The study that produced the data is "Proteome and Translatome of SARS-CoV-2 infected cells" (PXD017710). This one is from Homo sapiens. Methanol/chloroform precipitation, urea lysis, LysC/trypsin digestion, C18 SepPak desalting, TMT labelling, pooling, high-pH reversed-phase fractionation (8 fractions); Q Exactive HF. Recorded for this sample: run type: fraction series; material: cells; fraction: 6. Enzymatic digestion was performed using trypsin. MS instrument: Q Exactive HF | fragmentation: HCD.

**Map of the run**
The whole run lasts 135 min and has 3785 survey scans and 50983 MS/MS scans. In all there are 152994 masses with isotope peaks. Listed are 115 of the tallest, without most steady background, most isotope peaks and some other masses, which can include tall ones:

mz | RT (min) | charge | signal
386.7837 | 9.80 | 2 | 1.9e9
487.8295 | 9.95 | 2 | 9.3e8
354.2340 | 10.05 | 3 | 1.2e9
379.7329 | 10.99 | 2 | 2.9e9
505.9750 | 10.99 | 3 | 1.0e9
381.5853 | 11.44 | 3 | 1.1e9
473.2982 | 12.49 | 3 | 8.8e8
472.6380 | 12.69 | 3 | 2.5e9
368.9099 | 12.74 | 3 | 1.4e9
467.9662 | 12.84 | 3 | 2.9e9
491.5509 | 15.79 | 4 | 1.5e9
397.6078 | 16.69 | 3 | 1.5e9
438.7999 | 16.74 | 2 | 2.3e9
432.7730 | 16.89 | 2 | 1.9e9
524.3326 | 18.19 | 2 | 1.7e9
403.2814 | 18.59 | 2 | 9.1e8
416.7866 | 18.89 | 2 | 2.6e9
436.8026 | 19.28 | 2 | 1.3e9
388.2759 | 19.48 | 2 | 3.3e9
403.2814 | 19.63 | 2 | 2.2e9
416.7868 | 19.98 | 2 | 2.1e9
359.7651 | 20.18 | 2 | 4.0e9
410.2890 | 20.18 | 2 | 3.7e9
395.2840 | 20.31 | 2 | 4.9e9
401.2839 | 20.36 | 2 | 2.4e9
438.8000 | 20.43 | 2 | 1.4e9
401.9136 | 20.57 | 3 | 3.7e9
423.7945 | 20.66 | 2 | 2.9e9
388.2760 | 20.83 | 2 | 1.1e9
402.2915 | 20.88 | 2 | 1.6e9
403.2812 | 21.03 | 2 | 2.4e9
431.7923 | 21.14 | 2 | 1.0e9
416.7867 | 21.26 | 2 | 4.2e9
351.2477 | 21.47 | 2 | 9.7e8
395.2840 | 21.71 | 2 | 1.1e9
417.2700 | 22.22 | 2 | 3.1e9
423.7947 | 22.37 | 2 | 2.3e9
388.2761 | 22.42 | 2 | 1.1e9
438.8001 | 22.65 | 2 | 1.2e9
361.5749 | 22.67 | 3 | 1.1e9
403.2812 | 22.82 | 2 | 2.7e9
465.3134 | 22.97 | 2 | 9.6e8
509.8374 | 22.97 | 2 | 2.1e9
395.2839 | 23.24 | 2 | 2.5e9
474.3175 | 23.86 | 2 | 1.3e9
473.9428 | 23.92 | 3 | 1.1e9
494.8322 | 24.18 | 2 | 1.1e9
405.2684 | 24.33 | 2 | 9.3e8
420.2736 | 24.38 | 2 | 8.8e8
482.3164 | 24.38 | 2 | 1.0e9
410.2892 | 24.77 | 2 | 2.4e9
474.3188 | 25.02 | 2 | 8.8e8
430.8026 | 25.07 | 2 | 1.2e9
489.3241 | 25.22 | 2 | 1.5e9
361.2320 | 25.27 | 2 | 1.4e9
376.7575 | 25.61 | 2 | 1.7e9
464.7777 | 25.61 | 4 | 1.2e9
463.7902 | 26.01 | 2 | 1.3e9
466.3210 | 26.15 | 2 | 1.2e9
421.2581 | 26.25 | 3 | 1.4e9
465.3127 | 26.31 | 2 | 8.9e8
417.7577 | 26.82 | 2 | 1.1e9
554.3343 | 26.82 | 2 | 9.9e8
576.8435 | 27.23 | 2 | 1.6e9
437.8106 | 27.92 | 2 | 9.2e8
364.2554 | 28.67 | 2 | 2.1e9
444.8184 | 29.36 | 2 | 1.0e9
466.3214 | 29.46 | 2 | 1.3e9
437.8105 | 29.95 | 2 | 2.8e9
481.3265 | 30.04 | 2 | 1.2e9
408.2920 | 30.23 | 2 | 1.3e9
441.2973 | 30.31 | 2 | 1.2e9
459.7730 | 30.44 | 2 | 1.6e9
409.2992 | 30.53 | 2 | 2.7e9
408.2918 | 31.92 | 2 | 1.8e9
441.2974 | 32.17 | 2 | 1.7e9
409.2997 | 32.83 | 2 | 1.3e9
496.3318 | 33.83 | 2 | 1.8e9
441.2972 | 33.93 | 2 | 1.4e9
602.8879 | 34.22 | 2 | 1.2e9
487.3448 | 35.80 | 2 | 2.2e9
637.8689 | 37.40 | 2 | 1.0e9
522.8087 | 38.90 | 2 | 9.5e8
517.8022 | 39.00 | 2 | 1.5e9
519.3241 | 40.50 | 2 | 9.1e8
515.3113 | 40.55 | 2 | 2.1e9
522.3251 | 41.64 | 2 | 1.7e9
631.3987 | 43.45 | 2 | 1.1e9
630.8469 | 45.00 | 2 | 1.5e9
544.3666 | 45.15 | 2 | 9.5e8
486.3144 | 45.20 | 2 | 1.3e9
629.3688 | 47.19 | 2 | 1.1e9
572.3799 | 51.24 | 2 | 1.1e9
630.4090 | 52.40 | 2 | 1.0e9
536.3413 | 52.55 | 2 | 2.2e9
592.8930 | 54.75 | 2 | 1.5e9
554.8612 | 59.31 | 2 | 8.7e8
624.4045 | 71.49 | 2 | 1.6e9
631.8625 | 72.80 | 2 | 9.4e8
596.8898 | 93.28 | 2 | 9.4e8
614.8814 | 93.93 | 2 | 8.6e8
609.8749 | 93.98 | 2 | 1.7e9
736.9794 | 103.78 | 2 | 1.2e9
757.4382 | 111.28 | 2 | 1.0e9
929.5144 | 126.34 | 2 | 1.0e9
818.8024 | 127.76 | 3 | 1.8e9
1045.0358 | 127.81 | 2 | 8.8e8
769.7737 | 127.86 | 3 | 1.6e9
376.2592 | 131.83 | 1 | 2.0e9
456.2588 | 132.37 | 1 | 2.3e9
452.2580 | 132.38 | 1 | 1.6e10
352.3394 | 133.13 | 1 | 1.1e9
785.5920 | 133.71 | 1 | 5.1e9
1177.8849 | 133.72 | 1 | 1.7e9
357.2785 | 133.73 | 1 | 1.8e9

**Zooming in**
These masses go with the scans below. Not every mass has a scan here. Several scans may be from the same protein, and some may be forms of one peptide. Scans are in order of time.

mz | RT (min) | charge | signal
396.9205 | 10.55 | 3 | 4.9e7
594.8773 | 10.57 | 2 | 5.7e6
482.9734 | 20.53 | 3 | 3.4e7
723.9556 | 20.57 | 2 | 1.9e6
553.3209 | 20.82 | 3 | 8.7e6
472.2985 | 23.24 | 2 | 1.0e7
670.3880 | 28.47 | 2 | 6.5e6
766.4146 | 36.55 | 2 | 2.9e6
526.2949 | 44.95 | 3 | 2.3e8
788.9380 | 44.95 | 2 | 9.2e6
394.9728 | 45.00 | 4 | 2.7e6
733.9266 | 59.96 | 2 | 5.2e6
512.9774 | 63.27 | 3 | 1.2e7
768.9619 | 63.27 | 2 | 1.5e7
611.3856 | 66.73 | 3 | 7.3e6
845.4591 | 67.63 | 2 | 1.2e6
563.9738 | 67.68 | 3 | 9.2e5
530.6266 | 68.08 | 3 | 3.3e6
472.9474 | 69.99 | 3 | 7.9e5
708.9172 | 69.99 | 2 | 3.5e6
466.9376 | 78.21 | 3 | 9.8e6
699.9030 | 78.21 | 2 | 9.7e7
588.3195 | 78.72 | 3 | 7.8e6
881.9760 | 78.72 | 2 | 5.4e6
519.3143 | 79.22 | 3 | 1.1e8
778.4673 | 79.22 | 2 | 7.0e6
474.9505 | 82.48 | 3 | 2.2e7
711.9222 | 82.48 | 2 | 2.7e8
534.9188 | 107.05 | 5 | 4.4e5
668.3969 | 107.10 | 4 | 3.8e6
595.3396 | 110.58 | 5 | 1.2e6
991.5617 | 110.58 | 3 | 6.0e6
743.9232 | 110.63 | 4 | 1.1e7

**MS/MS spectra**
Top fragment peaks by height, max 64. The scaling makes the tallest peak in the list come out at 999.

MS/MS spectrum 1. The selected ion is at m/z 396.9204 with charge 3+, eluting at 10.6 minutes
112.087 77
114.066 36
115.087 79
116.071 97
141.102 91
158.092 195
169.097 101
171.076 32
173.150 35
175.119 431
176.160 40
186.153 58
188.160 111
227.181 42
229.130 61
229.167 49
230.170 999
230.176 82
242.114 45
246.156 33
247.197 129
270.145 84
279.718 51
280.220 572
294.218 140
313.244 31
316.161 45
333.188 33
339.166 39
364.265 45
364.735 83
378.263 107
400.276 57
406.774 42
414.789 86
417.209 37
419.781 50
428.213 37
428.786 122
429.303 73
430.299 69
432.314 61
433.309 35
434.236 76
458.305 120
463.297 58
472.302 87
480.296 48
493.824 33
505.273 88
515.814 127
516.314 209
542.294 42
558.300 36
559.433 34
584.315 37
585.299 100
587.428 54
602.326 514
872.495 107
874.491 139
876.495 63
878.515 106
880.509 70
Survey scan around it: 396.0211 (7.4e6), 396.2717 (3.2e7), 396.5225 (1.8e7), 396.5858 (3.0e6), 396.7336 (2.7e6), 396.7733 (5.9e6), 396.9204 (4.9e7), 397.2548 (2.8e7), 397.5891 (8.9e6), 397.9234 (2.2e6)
Candidates:
1) [+229.1629]-K[+229.1629]PATSAR (confidence 0.99)
Identified fragments: R-NH3 immonium (112.087) | y1-NH3 (158.092) | y5+++ (169.097) | y1 (175.119) | y2-NH3 (229.130) | cleaved tag (230.170) | y2 (246.156) | internal PAT (270.145) | b1++ (294.218) | y3-NH3 (316.161) | y3 (333.188) | b3++ (378.263) | y4-NH3 (417.209) | b4-H2O++ (419.781) | internal PATSA (428.213) | b4++ (428.786) | y4 (434.236) | b5-H2O++ (463.297) | b5++ (472.302) | y5 (505.273) | a1 (559.433) | y6-H2O (584.315) | y6-NH3 (585.299) | b1 (587.428) | y6 (602.326)

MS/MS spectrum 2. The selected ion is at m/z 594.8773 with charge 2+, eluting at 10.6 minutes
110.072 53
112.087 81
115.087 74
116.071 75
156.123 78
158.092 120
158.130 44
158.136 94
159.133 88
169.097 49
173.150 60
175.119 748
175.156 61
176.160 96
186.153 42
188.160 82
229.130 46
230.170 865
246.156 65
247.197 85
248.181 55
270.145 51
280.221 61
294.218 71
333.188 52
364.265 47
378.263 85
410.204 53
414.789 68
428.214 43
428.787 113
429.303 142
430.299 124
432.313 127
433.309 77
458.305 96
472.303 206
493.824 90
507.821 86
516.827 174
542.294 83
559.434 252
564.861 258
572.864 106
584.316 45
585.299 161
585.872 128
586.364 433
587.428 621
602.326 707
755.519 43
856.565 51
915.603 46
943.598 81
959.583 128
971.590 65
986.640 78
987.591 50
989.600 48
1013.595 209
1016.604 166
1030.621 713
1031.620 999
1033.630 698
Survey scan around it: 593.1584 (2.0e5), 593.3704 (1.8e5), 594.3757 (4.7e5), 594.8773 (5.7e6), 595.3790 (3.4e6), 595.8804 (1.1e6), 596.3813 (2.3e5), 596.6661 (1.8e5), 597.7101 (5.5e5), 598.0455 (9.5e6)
The same neutral mass as scan 1, at another charge and at about the same time. Shared peaks include that scan's b1, b4++, b5++, y1, y2, y3 and y6.
Candidates:
1) [+229.1629]-K[+229.1629]PATSAR (confidence 0.95)
Identified fragments: R-NH3 immonium (112.087) | y1-NH3 (158.092) | y1 (175.119) | y2-NH3 (229.130) | cleaved tag (230.170) | y2 (246.156) | internal PAT (270.145) | y3 (333.188) | internal PATSA (428.214) | b4++ (428.787) | b5++ (472.303) | b6++ (507.821) | a1 (559.434) | y6-H2O (584.316) | y6-NH3 (585.299) | p-H2O++ (585.872) | p-NH3++ (586.364) | b1 (587.428) | y6 (602.326) | b3 (755.519) | b4 (856.565) | a5 (915.603) | b5 (943.598)

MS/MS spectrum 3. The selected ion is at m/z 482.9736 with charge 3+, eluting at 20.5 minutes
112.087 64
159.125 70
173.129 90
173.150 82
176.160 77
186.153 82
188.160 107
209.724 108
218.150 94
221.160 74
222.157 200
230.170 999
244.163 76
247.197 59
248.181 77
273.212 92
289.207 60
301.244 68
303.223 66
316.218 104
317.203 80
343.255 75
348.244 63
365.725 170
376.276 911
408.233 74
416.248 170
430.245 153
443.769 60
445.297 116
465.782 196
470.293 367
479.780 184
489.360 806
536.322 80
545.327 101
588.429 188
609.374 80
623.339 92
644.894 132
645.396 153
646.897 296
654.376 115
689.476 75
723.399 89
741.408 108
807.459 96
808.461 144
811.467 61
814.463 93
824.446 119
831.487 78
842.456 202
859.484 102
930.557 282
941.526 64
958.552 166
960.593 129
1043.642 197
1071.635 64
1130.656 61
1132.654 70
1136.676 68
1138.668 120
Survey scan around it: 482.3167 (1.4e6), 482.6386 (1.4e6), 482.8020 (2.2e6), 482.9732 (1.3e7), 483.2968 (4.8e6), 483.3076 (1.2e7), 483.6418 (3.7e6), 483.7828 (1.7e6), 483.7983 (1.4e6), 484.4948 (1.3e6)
Candidates:
1) [+229.1629]-TRPSSTVIK[+229.1629] (confidence 0.99)
Identified fragments: R-NH3 immonium (112.087) | cleaved tag (230.170) | b2++ (244.163) | a1 (303.223) | y1 (376.276) | b6++ (430.245) | b2-NH3 (470.293) | b7++ (479.780) | y2 (489.360) | b8++ (536.322) | y3 (588.429) | b4-NH3 (654.376) | y4 (689.476) | b5-NH3 (741.408) | a6 (831.487) | b6-NH3 (842.456) | b6 (859.484) | a7 (930.557) | b7-NH3 (941.526) | b7 (958.552) | y7 (960.593) | a8 (1043.642) | b8 (1071.635)

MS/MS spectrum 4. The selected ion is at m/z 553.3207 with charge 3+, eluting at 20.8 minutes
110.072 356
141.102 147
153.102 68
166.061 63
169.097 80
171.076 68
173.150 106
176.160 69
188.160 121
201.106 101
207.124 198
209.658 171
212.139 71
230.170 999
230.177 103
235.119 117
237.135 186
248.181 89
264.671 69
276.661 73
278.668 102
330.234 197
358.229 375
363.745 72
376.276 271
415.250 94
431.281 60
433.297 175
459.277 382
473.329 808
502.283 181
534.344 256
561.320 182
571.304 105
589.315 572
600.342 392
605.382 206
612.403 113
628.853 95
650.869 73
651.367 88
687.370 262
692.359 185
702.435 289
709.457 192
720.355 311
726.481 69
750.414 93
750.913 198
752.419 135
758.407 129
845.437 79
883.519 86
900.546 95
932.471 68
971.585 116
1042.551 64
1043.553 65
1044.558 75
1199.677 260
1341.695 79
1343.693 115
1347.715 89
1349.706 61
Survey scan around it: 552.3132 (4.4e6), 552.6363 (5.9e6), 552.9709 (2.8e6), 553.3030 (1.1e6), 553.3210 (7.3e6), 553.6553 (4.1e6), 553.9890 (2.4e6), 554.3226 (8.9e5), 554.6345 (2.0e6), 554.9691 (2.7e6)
Candidates:
1) [+229.1629]-QTPMASSPRPK[+229.1629] (confidence 0.99)
Identified fragments: cleaved tag (230.170) | a1 (330.234) | b1 (358.229) | y4++ (363.745) | y1 (376.276) | a2 (431.281) | b2 (459.277) | y2 (473.329) | y9++ (600.342) | y3-NH3 (612.403) | y10++ (650.869) | y10++ 13C (651.367) | b4 (687.370) | y4-NH3 (709.457) | y4 (726.481) | b5 (758.407) | b6 (845.437) | y6-NH3 (883.519) | y6 (900.546) | b7 (932.471) | y7 (971.585) | y9 (1199.677)

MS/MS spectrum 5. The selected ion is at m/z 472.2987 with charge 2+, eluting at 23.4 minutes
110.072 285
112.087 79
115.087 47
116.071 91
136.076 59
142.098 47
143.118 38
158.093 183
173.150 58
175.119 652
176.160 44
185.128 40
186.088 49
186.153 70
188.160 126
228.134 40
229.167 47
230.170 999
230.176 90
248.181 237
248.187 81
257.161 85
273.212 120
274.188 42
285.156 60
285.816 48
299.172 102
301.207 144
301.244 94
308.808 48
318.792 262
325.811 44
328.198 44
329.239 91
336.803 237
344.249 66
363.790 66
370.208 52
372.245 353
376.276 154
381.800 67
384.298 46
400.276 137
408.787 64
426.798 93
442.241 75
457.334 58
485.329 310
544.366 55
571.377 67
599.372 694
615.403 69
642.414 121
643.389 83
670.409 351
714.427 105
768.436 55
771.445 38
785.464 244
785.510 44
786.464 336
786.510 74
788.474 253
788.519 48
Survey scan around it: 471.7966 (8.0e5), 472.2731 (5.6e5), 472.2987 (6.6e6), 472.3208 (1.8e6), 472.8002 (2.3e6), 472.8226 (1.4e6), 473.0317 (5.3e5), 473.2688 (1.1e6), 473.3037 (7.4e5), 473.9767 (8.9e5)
Candidates:
1) [+229.1629]-AALNAVR (confidence 0.99)
Identified fragments: R-NH3 immonium (112.087) | y1-NH3 (158.093) | y1 (175.119) | cleaved tag (230.170) | y2-NH3 (257.161) | a1 (273.212) | y2 (274.188) | internal NAV (285.156) | internal ALN (299.172) | b1 (301.207) | y3-NH3 (328.198) | a2 (344.249) | internal ALNA (370.208) | b2 (372.245) | y4-NH3 (442.241) | a3 (457.334) | b3 (485.329) | a4 (571.377) | b4 (599.372) | a5 (642.414) | y6 (643.389) | b5 (670.409)

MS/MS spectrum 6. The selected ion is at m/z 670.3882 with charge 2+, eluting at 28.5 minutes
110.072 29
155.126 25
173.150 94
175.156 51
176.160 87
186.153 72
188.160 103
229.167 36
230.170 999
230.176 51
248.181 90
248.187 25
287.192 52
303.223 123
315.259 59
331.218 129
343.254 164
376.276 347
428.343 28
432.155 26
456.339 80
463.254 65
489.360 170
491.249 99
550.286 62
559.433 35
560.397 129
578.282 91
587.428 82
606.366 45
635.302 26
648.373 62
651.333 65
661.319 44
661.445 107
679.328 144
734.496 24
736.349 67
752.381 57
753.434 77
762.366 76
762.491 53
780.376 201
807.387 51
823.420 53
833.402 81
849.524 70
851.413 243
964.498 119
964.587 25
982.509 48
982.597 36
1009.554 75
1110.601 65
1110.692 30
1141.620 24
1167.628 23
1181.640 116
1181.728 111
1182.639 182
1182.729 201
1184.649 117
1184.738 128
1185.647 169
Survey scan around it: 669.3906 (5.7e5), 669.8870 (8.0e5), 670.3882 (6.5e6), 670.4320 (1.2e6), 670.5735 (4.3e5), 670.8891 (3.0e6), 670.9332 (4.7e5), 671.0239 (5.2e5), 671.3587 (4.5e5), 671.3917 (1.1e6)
Candidates:
1) [+229.1629]-TC[+57.0215]STTALK[+229.1629] (confidence 0.99)
Identified fragments: cleaved tag (230.170) | a1 (303.223) | b1 (331.218) | y1 (376.276) | a2 (463.254) | y2 (489.360) | b2 (491.249) | a3 (550.286) | y3 (560.397) | b3 (578.282) | a4 (651.333) | b4-H2O (661.319) | y4 (661.445) | b4 (679.328) | a5 (752.381) | b5-H2O (762.366) | y5 (762.491) | b5 (780.376) | a6 (823.420) | b6-H2O (833.402) | y6 (849.524) | b6 (851.413) | b7 (964.498) | y7 (1009.554)

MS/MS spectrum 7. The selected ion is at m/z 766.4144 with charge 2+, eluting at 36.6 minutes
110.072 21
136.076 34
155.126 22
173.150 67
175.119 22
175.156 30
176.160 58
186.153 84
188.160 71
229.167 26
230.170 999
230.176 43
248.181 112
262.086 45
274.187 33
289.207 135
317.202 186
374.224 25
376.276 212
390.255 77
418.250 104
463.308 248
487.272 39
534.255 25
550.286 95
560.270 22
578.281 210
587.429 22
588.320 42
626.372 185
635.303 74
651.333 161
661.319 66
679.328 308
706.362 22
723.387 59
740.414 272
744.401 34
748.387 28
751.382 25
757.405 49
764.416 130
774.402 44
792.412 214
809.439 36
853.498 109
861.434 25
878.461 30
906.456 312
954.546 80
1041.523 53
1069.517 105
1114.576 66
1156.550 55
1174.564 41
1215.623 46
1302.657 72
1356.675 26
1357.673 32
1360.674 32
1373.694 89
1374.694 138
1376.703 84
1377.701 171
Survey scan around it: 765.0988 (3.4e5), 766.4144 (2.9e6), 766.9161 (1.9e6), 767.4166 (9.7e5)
Candidates:
1) [+229.1629]-STC[+57.0215]TINYSK[+229.1629] (confidence 0.99)
Identified fragments: Y immonium (136.076) | cleaved tag (230.170) | internal TC[+57.0215] (262.086) | a1 (289.207) | b1 (317.202) | y1 (376.276) | a2 (390.255) | b2 (418.250) | y2 (463.308) | a3 (550.286) | b3-H2O (560.270) | b3 (578.281) | y3 (626.372) | a4 (651.333) | b4-H2O (661.319) | b4 (679.328) | y4-NH3 (723.387) | y4 (740.414) | p-H2O++ (757.405) | a5 (764.416) | b5-H2O (774.402) | b5 (792.412) | y5 (853.498) | a6 (878.461) | b6 (906.456) | y6 (954.546) | a7 (1041.523) | b7 (1069.517) | y7 (1114.576) | b8 (1156.550) | y8 (1215.623)

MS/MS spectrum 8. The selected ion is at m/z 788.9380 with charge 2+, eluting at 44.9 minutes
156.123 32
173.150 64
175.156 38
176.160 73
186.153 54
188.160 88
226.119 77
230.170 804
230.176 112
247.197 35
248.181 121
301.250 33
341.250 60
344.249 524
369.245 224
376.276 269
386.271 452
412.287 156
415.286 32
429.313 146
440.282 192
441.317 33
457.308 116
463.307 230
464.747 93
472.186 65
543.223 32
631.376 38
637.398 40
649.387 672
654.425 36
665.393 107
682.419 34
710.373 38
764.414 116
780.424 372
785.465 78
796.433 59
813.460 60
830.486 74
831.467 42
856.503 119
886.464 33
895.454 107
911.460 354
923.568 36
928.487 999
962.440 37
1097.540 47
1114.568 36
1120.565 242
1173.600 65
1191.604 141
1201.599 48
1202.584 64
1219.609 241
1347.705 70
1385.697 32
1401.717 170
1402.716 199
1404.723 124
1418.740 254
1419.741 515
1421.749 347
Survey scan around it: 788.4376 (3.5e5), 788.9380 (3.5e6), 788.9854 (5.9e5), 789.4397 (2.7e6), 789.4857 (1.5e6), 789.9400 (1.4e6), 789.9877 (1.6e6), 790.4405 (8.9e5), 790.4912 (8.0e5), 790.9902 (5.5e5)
Candidates:
1) [+229.1629]-RAPQMDWSK[+229.1629] (confidence 0.99)
Identified fragments: internal PQ (226.119) | cleaved tag (230.170) | y1 (376.276) | b1 (386.271) | a2 (429.313) | b2-NH3 (440.282) | b2 (457.308) | y2 (463.307) | b6++ (464.747) | internal PQMD (472.186) | y3-H2O (631.376) | y3 (649.387) | a4 (654.425) | b4-NH3 (665.393) | b4 (682.419) | y4 (764.414) | p-NH3++ (780.424) | a5 (785.465) | b5-NH3 (796.433) | b5 (813.460) | y5 (895.454) | b6-NH3 (911.460) | b6 (928.487) | b7-NH3 (1097.540) | b7 (1114.568) | y7 (1120.565) | y8-H2O (1173.600) | y8 (1191.604) | b8 (1201.599)

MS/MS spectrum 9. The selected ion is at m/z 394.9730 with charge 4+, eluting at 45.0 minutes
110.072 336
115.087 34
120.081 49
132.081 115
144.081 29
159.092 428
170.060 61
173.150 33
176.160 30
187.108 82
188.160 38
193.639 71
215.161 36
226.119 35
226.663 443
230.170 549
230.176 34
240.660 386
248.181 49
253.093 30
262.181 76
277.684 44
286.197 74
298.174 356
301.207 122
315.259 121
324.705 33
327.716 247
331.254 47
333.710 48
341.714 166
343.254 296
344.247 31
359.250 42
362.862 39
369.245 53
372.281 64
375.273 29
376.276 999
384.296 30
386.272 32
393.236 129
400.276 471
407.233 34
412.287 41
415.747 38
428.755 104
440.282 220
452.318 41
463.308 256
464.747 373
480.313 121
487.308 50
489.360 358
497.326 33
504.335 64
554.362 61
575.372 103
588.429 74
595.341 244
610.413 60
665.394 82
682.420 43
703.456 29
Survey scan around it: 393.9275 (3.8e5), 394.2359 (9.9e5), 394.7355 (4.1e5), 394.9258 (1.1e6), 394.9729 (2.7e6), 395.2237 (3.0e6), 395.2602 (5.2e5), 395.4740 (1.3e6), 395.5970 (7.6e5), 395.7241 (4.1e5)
Same neutral mass as scan 8, in a different charge state and at about the same time. Shared peaks include that scan's b1, b4, b6++, y1 and y2.
Candidates:
1) [+229.1629]-RAPQMDWSK[+229.1629] (confidence 0.99)
Identified fragments: W immonium (159.092) | b1++ (193.639) | cleaved tag (230.170) | b3++ (277.684) | b4++ (341.714) | y1-NH3 (359.250) | y1 (376.276) | b1 (386.272) | b5++ (407.233) | b2-NH3 (440.282) | y2 (463.308) | b6++ (464.747) | b3 (554.362) | b4-NH3 (665.394) | b4 (682.420)

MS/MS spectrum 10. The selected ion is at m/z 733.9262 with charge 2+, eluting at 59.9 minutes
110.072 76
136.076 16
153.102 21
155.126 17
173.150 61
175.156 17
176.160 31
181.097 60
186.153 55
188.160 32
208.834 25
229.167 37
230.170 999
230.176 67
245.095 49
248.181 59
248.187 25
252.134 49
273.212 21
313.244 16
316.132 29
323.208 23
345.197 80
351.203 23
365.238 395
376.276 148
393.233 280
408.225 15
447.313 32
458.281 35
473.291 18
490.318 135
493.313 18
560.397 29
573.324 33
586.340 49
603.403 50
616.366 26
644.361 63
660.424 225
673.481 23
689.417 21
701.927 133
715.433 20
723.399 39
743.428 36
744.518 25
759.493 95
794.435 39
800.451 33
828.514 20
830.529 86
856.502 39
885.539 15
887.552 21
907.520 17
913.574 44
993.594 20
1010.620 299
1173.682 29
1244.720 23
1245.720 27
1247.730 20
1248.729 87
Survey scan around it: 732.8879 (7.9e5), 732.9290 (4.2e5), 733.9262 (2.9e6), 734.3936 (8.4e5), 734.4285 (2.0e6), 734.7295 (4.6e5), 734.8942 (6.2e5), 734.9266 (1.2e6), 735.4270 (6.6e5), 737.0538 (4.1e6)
Candidates:
1) [+229.1629]-YPM[+15.9949]AVGLNK[+229.1629] (confidence 0.99)
Identified fragments: Y immonium (136.076) | cleaved tag (230.170) | internal PM[+15.9949]A (316.132) | a1 (365.238) | y1 (376.276) | b1 (393.233) | y2-NH3 (473.291) | y2 (490.318) | b3-CH4SO (573.324) | y3 (603.403) | b4-CH4SO (644.361) | y4 (660.424) | p-CH4SO++ (701.927) | b5-CH4SO (743.428) | y5 (759.493) | b6-CH4SO (800.451) | y6 (830.529) | y8-CH4SO (1010.620)

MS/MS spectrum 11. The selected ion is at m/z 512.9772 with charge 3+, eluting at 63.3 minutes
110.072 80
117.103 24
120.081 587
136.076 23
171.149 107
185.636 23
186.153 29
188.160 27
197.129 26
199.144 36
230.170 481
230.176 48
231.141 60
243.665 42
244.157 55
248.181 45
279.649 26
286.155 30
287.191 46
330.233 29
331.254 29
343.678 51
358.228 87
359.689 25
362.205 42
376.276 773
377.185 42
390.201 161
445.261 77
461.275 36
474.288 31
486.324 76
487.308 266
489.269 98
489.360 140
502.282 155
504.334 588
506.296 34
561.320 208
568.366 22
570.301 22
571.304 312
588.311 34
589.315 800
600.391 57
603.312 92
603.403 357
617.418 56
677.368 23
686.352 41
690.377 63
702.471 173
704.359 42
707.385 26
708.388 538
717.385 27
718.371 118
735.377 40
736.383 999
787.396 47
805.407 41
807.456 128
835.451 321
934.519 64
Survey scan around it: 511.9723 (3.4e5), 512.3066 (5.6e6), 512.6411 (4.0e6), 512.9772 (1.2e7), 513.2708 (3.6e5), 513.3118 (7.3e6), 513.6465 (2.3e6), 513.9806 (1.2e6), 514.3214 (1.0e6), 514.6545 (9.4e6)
Candidates:
1) [+229.1629]-GASGSFVVVQK[+229.1629] (confidence 0.99)
Identified fragments: F immonium (120.081) | internal VV-CO (171.149) | internal VV (199.144) | cleaved tag (230.170) | y2-NH3++ (244.157) | b1 (287.191) | a2 (330.233) | b2 (358.228) | y1 (376.276) | b3 (445.261) | a4 (474.288) | y2-H2O (486.324) | y2-NH3 (487.308) | b4 (502.282) | y2 (504.334) | a5 (561.320) | b5-H2O (571.304) | b5 (589.315) | y3 (603.403) | y4 (702.471) | a6 (708.388) | b6-H2O (718.371) | b6 (736.383) | a7 (807.456) | b7 (835.451) | b8 (934.519)

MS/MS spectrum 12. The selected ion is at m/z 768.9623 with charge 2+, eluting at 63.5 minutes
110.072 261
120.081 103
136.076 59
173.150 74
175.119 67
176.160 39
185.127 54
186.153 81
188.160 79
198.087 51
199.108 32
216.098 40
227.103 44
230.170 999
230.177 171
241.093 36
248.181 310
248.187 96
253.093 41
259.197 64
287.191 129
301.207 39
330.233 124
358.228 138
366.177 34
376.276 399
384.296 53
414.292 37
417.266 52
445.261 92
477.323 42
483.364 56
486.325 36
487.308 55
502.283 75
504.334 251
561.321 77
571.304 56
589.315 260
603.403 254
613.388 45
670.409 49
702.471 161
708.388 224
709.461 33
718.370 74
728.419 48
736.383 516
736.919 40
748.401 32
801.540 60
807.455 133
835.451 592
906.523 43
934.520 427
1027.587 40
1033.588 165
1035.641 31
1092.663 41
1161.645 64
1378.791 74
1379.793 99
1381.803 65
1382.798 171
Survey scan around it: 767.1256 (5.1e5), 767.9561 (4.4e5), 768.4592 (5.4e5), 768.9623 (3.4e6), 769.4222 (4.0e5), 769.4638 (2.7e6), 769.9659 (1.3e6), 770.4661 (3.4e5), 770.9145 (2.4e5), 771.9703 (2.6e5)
The same neutral mass as scan 11, at another charge and at about the same time. Shared peaks include scan 11's b5, b6, b7, b8, y1, y2, y3 and y4.
Candidates:
1) [+229.1629]-GASGSFVVVQK[+229.1629] (confidence 0.99)
Identified fragments: F immonium (120.081) | internal ASG-H2O (198.087) | internal ASG (216.098) | cleaved tag (230.170) | a1 (259.197) | b1 (287.191) | a2 (330.233) | b2 (358.228) | y1 (376.276) | a3 (417.266) | b3 (445.261) | y2-H2O (486.325) | y2-NH3 (487.308) | b4 (502.283) | y2 (504.334) | a5 (561.321) | b5-H2O (571.304) | b5 (589.315) | y3 (603.403) | y4 (702.471) | a6 (708.388) | b6-H2O (718.370) | b6 (736.383) | y5 (801.540) | a7 (807.455) | b7 (835.451) | a8 (906.523) | b8 (934.520) | b9 (1033.588) | y7 (1035.641) | y8 (1092.663) | b10 (1161.645)

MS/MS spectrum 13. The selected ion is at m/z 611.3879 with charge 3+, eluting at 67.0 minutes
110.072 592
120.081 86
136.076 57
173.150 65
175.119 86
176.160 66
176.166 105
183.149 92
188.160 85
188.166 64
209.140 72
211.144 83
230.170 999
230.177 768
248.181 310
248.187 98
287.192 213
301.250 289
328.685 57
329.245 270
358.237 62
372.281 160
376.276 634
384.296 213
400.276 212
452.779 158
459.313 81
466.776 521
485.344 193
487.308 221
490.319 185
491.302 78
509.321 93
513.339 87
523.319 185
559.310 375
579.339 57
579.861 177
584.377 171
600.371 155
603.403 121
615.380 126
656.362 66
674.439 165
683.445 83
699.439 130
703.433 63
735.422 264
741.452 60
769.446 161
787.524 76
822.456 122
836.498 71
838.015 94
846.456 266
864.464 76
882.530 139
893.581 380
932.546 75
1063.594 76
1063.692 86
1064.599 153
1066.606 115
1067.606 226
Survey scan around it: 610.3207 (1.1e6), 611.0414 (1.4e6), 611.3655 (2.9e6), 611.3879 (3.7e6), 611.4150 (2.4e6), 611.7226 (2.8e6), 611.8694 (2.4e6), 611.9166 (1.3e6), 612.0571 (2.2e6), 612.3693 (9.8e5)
Candidates:
1) [+229.1629]-SK[+229.1629]EEILAINK[+229.1629] (confidence 0.90)
Identified fragments: cleaved tag (230.170) | y1 (376.276) | b4++ (466.776) | y2 (490.319) | b5++ (523.319) | b6++ (579.861) | y3 (603.403) | b7++ (615.380) | y4 (674.439) | y5 (787.524) | b4 (932.546)

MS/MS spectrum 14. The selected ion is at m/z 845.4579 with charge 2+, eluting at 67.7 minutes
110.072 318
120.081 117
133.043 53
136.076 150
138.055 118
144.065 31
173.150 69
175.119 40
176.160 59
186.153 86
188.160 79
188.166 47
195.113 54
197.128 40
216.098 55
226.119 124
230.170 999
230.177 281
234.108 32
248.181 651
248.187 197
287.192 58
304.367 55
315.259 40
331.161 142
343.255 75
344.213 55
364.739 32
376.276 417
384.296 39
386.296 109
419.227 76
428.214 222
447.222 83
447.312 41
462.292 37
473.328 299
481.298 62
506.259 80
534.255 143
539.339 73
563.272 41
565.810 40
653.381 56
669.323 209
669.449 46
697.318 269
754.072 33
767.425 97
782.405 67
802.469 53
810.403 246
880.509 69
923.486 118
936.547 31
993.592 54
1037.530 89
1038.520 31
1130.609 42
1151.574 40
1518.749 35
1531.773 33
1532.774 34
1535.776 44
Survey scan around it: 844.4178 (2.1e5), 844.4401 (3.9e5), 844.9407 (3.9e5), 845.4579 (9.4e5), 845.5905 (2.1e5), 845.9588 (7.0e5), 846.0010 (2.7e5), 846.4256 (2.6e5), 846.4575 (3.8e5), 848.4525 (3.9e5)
Candidates:
1) [+229.1629]-GC[+57.0215]SYLLNNYK[+229.1629] (confidence 0.99)
Identified fragments: C(cam) immonium (133.043) | Y immonium (136.076) | cleaved tag (230.170) | b1 (287.192) | y1 (376.276) | a2 (419.227) | b2 (447.222) | a3 (506.259) | b3 (534.255) | y2 (539.339) | y3 (653.381) | a4 (669.323) | b4 (697.318) | y4 (767.425) | a5 (782.405) | b5 (810.403) | y5 (880.509) | b6 (923.486) | y6 (993.592) | b7 (1037.530) | b8 (1151.574)

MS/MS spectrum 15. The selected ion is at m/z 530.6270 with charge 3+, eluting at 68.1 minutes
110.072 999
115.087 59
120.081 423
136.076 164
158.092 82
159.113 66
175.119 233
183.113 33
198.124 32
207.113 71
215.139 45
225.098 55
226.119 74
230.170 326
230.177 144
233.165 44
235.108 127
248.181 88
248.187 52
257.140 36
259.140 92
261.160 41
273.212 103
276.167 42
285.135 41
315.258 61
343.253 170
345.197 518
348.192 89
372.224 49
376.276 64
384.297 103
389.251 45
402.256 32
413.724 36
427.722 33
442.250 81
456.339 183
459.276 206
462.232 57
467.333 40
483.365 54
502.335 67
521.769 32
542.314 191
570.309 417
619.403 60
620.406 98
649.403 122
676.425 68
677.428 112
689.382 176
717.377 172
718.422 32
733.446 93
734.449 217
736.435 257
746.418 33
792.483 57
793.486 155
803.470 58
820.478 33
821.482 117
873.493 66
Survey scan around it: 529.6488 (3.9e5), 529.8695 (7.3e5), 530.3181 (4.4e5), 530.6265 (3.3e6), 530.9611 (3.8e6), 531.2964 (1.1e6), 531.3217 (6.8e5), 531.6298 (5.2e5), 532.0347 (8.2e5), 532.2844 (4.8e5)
Candidates:
1) [+229.1629]-DPQFHSFIITR (confidence 0.99)
Identified fragments: H immonium (110.072) | F immonium (120.081) | y1-NH3 (158.092) | y1 (175.119) | internal PQ-CO (198.124) | internal SF-CO (207.113) | internal IT (215.139) | internal HS (225.098) | internal PQ (226.119) | cleaved tag (230.170) | internal FI-CO (233.165) | internal SF (235.108) | internal FH-CO (257.140) | y2-NH3 (259.140) | internal FI (261.160) | y2 (276.167) | internal FH (285.135) | b1 (345.197) | internal SFI (348.192) | y3-NH3 (372.224) | y3 (389.251) | b5++ (427.722) | b2 (442.250) | b6-H2O++ (462.232) | y4 (502.335) | a3 (542.314) | b3 (570.309) | y5 (649.403) | a4 (689.382) | b4 (717.377) | y6-H2O (718.422) | y6 (736.435) | y7 (873.493)

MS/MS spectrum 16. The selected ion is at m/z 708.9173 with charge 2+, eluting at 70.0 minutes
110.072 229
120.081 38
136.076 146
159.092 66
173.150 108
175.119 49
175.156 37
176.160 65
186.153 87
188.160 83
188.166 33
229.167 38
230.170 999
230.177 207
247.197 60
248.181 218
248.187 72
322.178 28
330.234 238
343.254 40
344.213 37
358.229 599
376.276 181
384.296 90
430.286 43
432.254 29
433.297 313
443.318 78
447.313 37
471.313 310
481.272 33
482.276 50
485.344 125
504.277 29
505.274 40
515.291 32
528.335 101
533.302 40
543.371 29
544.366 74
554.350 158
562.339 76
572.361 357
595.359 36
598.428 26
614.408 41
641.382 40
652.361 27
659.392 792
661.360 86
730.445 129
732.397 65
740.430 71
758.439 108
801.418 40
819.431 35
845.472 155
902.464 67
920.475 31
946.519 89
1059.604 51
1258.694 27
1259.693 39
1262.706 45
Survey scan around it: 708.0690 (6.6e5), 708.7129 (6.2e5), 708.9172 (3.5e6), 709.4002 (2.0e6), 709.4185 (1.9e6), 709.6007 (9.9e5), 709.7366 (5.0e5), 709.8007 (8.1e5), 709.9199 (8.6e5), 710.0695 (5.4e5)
Candidates:
1) [+229.1629]-QLTWPEGK[+229.1629] (confidence 0.99)
Identified fragments: W immonium (159.092) | cleaved tag (230.170) | a1 (330.234) | b1 (358.229) | y1 (376.276) | y2 (433.297) | a2 (443.318) | b2 (471.313) | a3 (544.366) | b3-H2O (554.350) | y3 (562.339) | b3 (572.361) | y4-H2O (641.382) | y4 (659.392) | a4 (730.445) | b4-H2O (740.430) | b4 (758.439) | y5 (845.472) | y6 (946.519) | y7 (1059.604)

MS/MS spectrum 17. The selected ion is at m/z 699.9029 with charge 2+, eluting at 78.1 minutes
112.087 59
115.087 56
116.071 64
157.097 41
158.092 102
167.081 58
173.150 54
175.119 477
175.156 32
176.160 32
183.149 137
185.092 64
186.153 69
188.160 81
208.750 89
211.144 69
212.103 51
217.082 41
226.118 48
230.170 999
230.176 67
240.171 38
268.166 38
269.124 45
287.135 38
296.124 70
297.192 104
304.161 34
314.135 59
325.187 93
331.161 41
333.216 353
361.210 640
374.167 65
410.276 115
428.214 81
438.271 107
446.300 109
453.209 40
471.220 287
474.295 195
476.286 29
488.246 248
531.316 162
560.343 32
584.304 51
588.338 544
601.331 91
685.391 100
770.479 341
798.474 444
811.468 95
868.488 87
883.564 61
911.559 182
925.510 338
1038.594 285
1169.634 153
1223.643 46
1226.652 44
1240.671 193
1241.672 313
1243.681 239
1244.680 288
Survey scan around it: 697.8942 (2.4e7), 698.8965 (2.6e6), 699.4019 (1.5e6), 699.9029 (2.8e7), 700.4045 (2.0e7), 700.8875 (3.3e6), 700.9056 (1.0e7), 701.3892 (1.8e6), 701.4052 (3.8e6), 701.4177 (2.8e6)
Candidates:
1) [+229.1629]-MIGGPILPSER (confidence 0.99)
Identified fragments: R-NH3 immonium (112.087) | internal PS-CO (157.097) | y1-NH3 (158.092) | internal PS-H2O (167.081) | y1 (175.119) | internal PI-CO (183.149) | internal PS (185.092) | internal PI (211.144) | internal GGP (212.103) | internal SE (217.082) | cleaved tag (230.170) | internal GPI (268.166) | y2-NH3 (287.135) | internal PSE-H2O (296.124) | y2 (304.161) | internal PSE (314.135) | internal IGGP (325.187) | a1 (333.216) | b1 (361.210) | y3-NH3 (374.167) | a2 (446.300) | y4-NH3 (471.220) | b2 (474.295) | y4 (488.246) | b3 (531.316) | a4 (560.343) | y5-NH3 (584.304) | b4 (588.338) | y5 (601.331) | b5 (685.391) | a6 (770.479) | b6 (798.474) | y7 (811.468) | y8 (868.488) | a7 (883.564) | b7 (911.559) | y9 (925.510) | y10 (1038.594)

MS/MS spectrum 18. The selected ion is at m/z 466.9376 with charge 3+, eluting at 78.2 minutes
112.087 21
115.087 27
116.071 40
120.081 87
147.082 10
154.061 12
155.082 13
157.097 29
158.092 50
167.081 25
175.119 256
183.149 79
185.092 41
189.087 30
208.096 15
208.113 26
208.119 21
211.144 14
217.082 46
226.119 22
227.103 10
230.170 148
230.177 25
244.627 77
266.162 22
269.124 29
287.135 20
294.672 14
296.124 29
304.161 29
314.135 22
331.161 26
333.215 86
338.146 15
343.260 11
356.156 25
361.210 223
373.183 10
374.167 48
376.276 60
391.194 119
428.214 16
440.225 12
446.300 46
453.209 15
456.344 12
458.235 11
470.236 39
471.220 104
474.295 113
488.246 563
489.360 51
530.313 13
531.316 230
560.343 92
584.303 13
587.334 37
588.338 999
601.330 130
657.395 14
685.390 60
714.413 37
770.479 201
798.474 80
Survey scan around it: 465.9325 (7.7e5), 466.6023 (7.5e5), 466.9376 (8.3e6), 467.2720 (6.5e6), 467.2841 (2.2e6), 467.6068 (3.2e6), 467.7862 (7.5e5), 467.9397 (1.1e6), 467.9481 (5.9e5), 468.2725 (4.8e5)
Same neutral mass as scan 17, in a different charge state and at about the same time. Shared peaks include scan 17's b3, b4, b5, b6, y1, y2, y4 and y5.
Candidates:
1) [+229.1629]-MIGGPILPSER (confidence 0.99)
Identified fragments: R-NH3 immonium (112.087) | internal GP (155.082) | internal PS-CO (157.097) | y1-NH3 (158.092) | internal PS-H2O (167.081) | y1 (175.119) | internal PI-CO (183.149) | internal PS (185.092) | internal SE-CO (189.087) | internal PI (211.144) | internal SE (217.082) | cleaved tag (230.170) | y4++ (244.627) | y2-NH3 (287.135) | internal PSE-H2O (296.124) | y2 (304.161) | internal PSE (314.135) | a1 (333.215) | b1 (361.210) | y3-H2O (373.183) | y3-NH3 (374.167) | y3 (391.194) | a2 (446.300) | y4-H2O (470.236) | y4-NH3 (471.220) | b2 (474.295) | y4 (488.246) | b3 (531.316) | a4 (560.343) | y5-NH3 (584.303) | b4 (588.338) | y5 (601.330) | a5 (657.395) | b5 (685.390) | y6 (714.413) | a6 (770.479) | b6 (798.474)

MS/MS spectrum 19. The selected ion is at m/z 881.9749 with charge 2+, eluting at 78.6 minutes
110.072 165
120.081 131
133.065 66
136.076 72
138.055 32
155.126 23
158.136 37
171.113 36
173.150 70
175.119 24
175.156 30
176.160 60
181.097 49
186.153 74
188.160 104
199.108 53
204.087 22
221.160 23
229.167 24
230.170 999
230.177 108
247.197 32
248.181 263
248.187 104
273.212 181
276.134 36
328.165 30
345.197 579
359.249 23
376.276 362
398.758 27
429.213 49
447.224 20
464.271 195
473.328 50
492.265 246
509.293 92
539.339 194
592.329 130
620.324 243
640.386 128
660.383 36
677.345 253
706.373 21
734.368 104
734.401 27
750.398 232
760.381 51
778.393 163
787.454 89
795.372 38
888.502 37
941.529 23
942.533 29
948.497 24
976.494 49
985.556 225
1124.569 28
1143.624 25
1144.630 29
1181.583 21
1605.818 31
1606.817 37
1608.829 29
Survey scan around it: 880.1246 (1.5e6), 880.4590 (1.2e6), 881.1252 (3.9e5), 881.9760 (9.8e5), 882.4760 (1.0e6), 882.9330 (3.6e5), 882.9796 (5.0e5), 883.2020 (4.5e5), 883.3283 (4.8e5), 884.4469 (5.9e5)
Candidates:
1) [+229.1629]-DFQGTPTFTYK[+229.1629] (confidence 0.99)
Identified fragments: F immonium (120.081) | Y immonium (136.076) | internal TP-CO (171.113) | internal TP-H2O (181.097) | internal TP (199.108) | cleaved tag (230.170) | internal FQ (276.134) | b1 (345.197) | y1-NH3 (359.249) | y1 (376.276) | internal TPTF (447.224) | a2 (464.271) | b2 (492.265) | y2 (539.339) | a3 (592.329) | b3 (620.324) | y3 (640.386) | b4 (677.345) | a5 (750.398) | b5-H2O (760.381) | b5 (778.393) | y4 (787.454) | y5 (888.502) | a7 (948.497) | b7 (976.494) | y6 (985.556) | y8 (1143.624) | y8 13C (1144.630)

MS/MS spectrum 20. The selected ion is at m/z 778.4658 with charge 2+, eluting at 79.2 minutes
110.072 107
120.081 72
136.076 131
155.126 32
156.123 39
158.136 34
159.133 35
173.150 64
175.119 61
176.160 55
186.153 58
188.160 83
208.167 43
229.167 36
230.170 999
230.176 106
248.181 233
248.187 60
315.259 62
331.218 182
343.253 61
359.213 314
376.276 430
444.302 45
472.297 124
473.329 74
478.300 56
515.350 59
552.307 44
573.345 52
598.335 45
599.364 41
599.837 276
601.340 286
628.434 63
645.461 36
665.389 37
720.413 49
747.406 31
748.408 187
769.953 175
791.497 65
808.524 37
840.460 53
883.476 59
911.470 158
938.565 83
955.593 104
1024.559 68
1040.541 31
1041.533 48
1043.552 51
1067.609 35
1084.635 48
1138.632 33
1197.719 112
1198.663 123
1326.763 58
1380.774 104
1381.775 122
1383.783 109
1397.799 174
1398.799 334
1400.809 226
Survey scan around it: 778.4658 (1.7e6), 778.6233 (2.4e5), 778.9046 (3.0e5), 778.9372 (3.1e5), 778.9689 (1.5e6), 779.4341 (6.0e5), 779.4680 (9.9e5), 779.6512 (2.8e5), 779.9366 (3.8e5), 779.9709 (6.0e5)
Candidates:
1) [+229.1629]-ELEFYLRK[+229.1629] (confidence 0.99)
Identified fragments: F immonium (120.081) | Y immonium (136.076) | cleaved tag (230.170) | a1 (331.218) | b1 (359.213) | y1 (376.276) | a2 (444.302) | b2 (472.297) | y5++ (478.300) | y2-NH3 (515.350) | a3 (573.345) | y7++ (599.364) | b3 (601.340) | y3-NH3 (628.434) | y3 (645.461) | a4 (720.413) | b4 (748.408) | p-NH3++ (769.953) | y4-NH3 (791.497) | y4 (808.524) | a5 (883.476) | b5 (911.470) | y5-NH3 (938.565) | y5 (955.593) | b6 (1024.559) | y6-NH3 (1067.609) | y6 (1084.635) | y7 (1197.719)

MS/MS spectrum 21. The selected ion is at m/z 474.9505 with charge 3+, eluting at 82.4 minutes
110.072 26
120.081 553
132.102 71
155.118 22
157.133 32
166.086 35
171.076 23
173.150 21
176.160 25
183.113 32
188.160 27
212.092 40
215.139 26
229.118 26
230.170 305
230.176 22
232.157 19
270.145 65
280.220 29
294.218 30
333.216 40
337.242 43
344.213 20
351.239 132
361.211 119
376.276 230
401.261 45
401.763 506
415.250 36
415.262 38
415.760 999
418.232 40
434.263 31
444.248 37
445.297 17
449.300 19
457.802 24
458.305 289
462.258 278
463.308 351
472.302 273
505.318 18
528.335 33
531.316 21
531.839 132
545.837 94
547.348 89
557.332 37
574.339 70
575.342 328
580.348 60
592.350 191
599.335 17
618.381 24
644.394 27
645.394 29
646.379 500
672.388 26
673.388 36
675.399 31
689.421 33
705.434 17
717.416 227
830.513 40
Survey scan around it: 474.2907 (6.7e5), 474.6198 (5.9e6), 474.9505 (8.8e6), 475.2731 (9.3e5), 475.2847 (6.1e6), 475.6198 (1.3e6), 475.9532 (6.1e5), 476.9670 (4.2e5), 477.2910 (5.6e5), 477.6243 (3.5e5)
Candidates:
1) [+229.1629]-MTIAALESK[+229.1629] selected as M+1 (confidence 0.90)
2) [+229.1629]-K[+229.1629]NELFSNL (confidence 0.05)
Another sequence also explains some of the peaks.
Identified fragments under the best match: cleaved tag (230.170) | y2++ (232.157) | a1 (333.216) | y4-H2O++ (344.213) | b1 (361.211) | y1 (376.276) | y6-H2O++ (415.250) | a2 (434.263) | b2-H2O (444.248) | y2-H2O (445.297) | b2 (462.258) | y2 (463.308) | a3 (547.348) | b3-H2O (557.332) | y3-H2O (574.339) | b3 (575.342) | y3 (592.350) | a4 (618.381) | b4 (646.379) | a5 (689.421) | y4 (705.434) | b5 (717.416)

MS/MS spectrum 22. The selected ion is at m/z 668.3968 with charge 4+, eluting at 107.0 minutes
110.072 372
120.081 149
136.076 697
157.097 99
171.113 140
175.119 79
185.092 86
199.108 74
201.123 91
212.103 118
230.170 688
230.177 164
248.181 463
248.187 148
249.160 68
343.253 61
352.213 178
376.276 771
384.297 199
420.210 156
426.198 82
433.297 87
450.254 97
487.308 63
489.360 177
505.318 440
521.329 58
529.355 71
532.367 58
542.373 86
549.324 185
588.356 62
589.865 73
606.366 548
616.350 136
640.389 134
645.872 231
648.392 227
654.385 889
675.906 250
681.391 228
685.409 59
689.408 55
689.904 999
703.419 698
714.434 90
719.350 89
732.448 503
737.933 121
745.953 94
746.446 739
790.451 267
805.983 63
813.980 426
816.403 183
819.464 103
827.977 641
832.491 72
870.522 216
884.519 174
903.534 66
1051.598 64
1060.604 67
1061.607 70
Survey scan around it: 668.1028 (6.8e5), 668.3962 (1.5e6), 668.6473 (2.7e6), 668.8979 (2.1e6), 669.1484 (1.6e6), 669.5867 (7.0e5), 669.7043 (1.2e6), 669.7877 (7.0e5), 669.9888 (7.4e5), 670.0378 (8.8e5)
Candidates:
1) [+229.1629]-RREPIPSLEAIYLLSPTEK[+229.1629] (confidence 0.99)
Identified fragments: Y immonium (136.076) | internal PS-CO (157.097) | internal PT-CO (171.113) | internal PS (185.092) | internal PT (199.108) | internal SL (201.123) | cleaved tag (230.170) | y4++ (352.213) | y1 (376.276) | y2-H2O (487.308) | y2 (505.318) | b2 (542.373) | y3-H2O (588.356) | b8++ (589.865) | y3 (606.366) | b9-NH3++ (645.872) | b9++ (654.385) | b10-NH3++ (681.391) | y4-H2O (685.409) | b10++ (689.904) | y4 (703.419) | b11-NH3++ (737.933) | b11++ (746.446) | y5 (790.451) | b12-NH3++ (819.464) | b12++ (827.977) | b13++ (884.519) | y6 (903.534)

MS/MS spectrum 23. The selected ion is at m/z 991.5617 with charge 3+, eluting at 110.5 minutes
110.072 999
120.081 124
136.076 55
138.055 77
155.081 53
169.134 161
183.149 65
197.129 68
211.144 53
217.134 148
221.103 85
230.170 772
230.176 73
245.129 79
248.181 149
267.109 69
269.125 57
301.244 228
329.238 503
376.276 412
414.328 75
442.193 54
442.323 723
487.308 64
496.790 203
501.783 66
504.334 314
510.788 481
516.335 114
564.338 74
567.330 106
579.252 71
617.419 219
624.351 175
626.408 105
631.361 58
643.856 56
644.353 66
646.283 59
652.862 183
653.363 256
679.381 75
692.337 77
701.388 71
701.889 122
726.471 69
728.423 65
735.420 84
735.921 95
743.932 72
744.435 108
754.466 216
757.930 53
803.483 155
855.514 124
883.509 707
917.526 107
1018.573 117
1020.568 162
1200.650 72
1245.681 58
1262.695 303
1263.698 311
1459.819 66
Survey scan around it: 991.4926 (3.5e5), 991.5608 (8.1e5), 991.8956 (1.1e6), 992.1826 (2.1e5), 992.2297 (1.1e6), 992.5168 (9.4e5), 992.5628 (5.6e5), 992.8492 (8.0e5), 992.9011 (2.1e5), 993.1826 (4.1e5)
Candidates:
1) [+229.1629]-VIPSQEHLNGPLPVPFTNGEIQK[+229.1629] (confidence 0.99)
Identified fragments: H immonium (110.072) | F immonium (120.081) | internal GP (155.081) | internal PV-CO (169.134) | internal IP-CO (183.149) | internal PV (197.129) | internal IP (211.144) | internal PF-CO (217.134) | cleaved tag (230.170) | internal PF (245.129) | internal EH (267.109) | internal NGP (269.125) | a1 (301.244) | b1 (329.238) | y1 (376.276) | a2 (414.328) | internal PSQE (442.193) | b2 (442.323) | y2-NH3 (487.308) | b7-H2O++ (501.783) | y2 (504.334) | b7++ (510.788) | b8++ (567.330) | internal PSQEH (579.252) | y3 (617.419) | b9++ (624.351) | b4 (626.408) | b10-H2O++ (643.856) | b10-NH3++ (644.353) | internal PFTNGE (646.283) | b10++ (652.862) | b10++ 13C (653.363) | internal PSQEHL (692.337) | b11++ (701.388) | a5 (726.471) | b5 (754.466) | b12++ (757.930) | y5 (803.483) | a6 (855.514) | b6 (883.509) | y6 (917.526) | y7 (1018.573) | b7 (1020.568) | y9 (1262.695) | y9 13C (1263.698)

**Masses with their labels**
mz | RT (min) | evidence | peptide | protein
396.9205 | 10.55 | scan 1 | [+229.1629]-K[+229.1629]PATSAR | HP1BP3
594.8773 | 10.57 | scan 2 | [+229.1629]-K[+229.1629]PATSAR | HP1BP3
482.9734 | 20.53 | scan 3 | [+229.1629]-TRPSSTVIK[+229.1629] | HP1BP3
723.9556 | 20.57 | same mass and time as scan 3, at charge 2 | [+229.1629]-TRPSSTVIK[+229.1629] | HP1BP3
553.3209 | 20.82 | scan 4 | [+229.1629]-QTPMASSPRPK[+229.1629] | HP1BP3
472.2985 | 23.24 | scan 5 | [+229.1629]-AALNAVR | NHERF1
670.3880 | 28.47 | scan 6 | [+229.1629]-TC[+57.0215]STTALK[+229.1629] | HP1BP3
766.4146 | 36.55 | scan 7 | [+229.1629]-STC[+57.0215]TINYSK[+229.1629] | ALDH7A1
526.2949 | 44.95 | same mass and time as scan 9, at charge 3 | [+229.1629]-RAPQMDWSK[+229.1629] | NHERF1
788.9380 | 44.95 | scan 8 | [+229.1629]-RAPQMDWSK[+229.1629] | NHERF1
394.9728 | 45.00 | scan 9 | [+229.1629]-RAPQMDWSK[+229.1629] | NHERF1
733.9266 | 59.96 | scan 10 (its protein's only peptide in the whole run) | [+229.1629]-YPM[+15.9949]AVGLNK[+229.1629] | RPL36 (rests on one peptide)
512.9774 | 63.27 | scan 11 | [+229.1629]-GASGSFVVVQK[+229.1629] | HP1BP3
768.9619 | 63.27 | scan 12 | [+229.1629]-GASGSFVVVQK[+229.1629] | HP1BP3
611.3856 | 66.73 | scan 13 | [+229.1629]-SK[+229.1629]EEILAINK[+229.1629] | -
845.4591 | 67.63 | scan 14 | [+229.1629]-GC[+57.0215]SYLLNNYK[+229.1629] | ALG12
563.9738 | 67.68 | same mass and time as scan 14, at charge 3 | [+229.1629]-GC[+57.0215]SYLLNNYK[+229.1629] | ALG12
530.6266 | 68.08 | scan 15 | [+229.1629]-DPQFHSFIITR | DENND5B
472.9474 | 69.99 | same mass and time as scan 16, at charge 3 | [+229.1629]-QLTWPEGK[+229.1629] | ALG12
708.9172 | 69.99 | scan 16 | [+229.1629]-QLTWPEGK[+229.1629] | ALG12
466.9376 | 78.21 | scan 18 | [+229.1629]-MIGGPILPSER | ALDH7A1
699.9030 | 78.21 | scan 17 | [+229.1629]-MIGGPILPSER | ALDH7A1
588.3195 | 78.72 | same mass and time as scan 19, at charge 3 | [+229.1629]-DFQGTPTFTYK[+229.1629] | STXBP2
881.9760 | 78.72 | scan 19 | [+229.1629]-DFQGTPTFTYK[+229.1629] | STXBP2
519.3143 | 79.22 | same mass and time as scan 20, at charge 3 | [+229.1629]-ELEFYLRK[+229.1629] | RPS8
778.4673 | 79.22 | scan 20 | [+229.1629]-ELEFYLRK[+229.1629] | RPS8
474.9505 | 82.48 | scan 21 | [+229.1629]-MTIAALESK[+229.1629] selected as M+1 | MYH14
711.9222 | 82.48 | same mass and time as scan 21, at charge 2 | [+229.1629]-MTIAALESK[+229.1629] selected as M+1 | MYH14
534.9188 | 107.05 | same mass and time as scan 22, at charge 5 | [+229.1629]-RREPIPSLEAIYLLSPTEK[+229.1629] | STXBP2
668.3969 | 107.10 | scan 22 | [+229.1629]-RREPIPSLEAIYLLSPTEK[+229.1629] | STXBP2
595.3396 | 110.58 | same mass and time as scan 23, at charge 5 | [+229.1629]-VIPSQEHLNGPLPVPFTNGEIQK[+229.1629] | NHERF1
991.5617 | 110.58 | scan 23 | [+229.1629]-VIPSQEHLNGPLPVPFTNGEIQK[+229.1629] | NHERF1
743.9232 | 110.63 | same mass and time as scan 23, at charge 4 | [+229.1629]-VIPSQEHLNGPLPVPFTNGEIQK[+229.1629] | NHERF1

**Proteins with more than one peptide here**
- Scans 1, 2, 3, 4, 6, 11 and 12: 5 peptides of Heterochromatin protein 1-binding protein 3 (HP1BP3, Q5SSJ5). These scans cover residues 150-160, 223-233, 358-365, 509-517 and 526-532 of its 553 residues.
- Scans 5, 8, 9 and 23: 3 peptides of Na(+)/H(+) exchange regulatory cofactor NHE-RF1 (NHERF1, O14745). These scans cover residues 81-87, 244-266 and 342-350 of its 358 residues.
- Scans 7, 17 and 18: 2 peptides of Alpha-aminoadipic semialdehyde dehydrogenase (ALDH7A1, P49419). These scans cover residues 163-173 and 520-528 of its 539 residues.
- Scans 14 and 16: 2 peptides of Dol-P-Man:Man(7)GlcNAc(2)-PP-Dol alpha-1,6-mannosyltransferase (ALG12, Q9BV10). These scans cover residues 234-241 and 327-336 of its 488 residues.
- Scans 19 and 22: 2 peptides of Syntaxin-binding protein 2 (STXBP2, Q15833). These scans cover residues 64-82 and 90-100 of its 593 residues.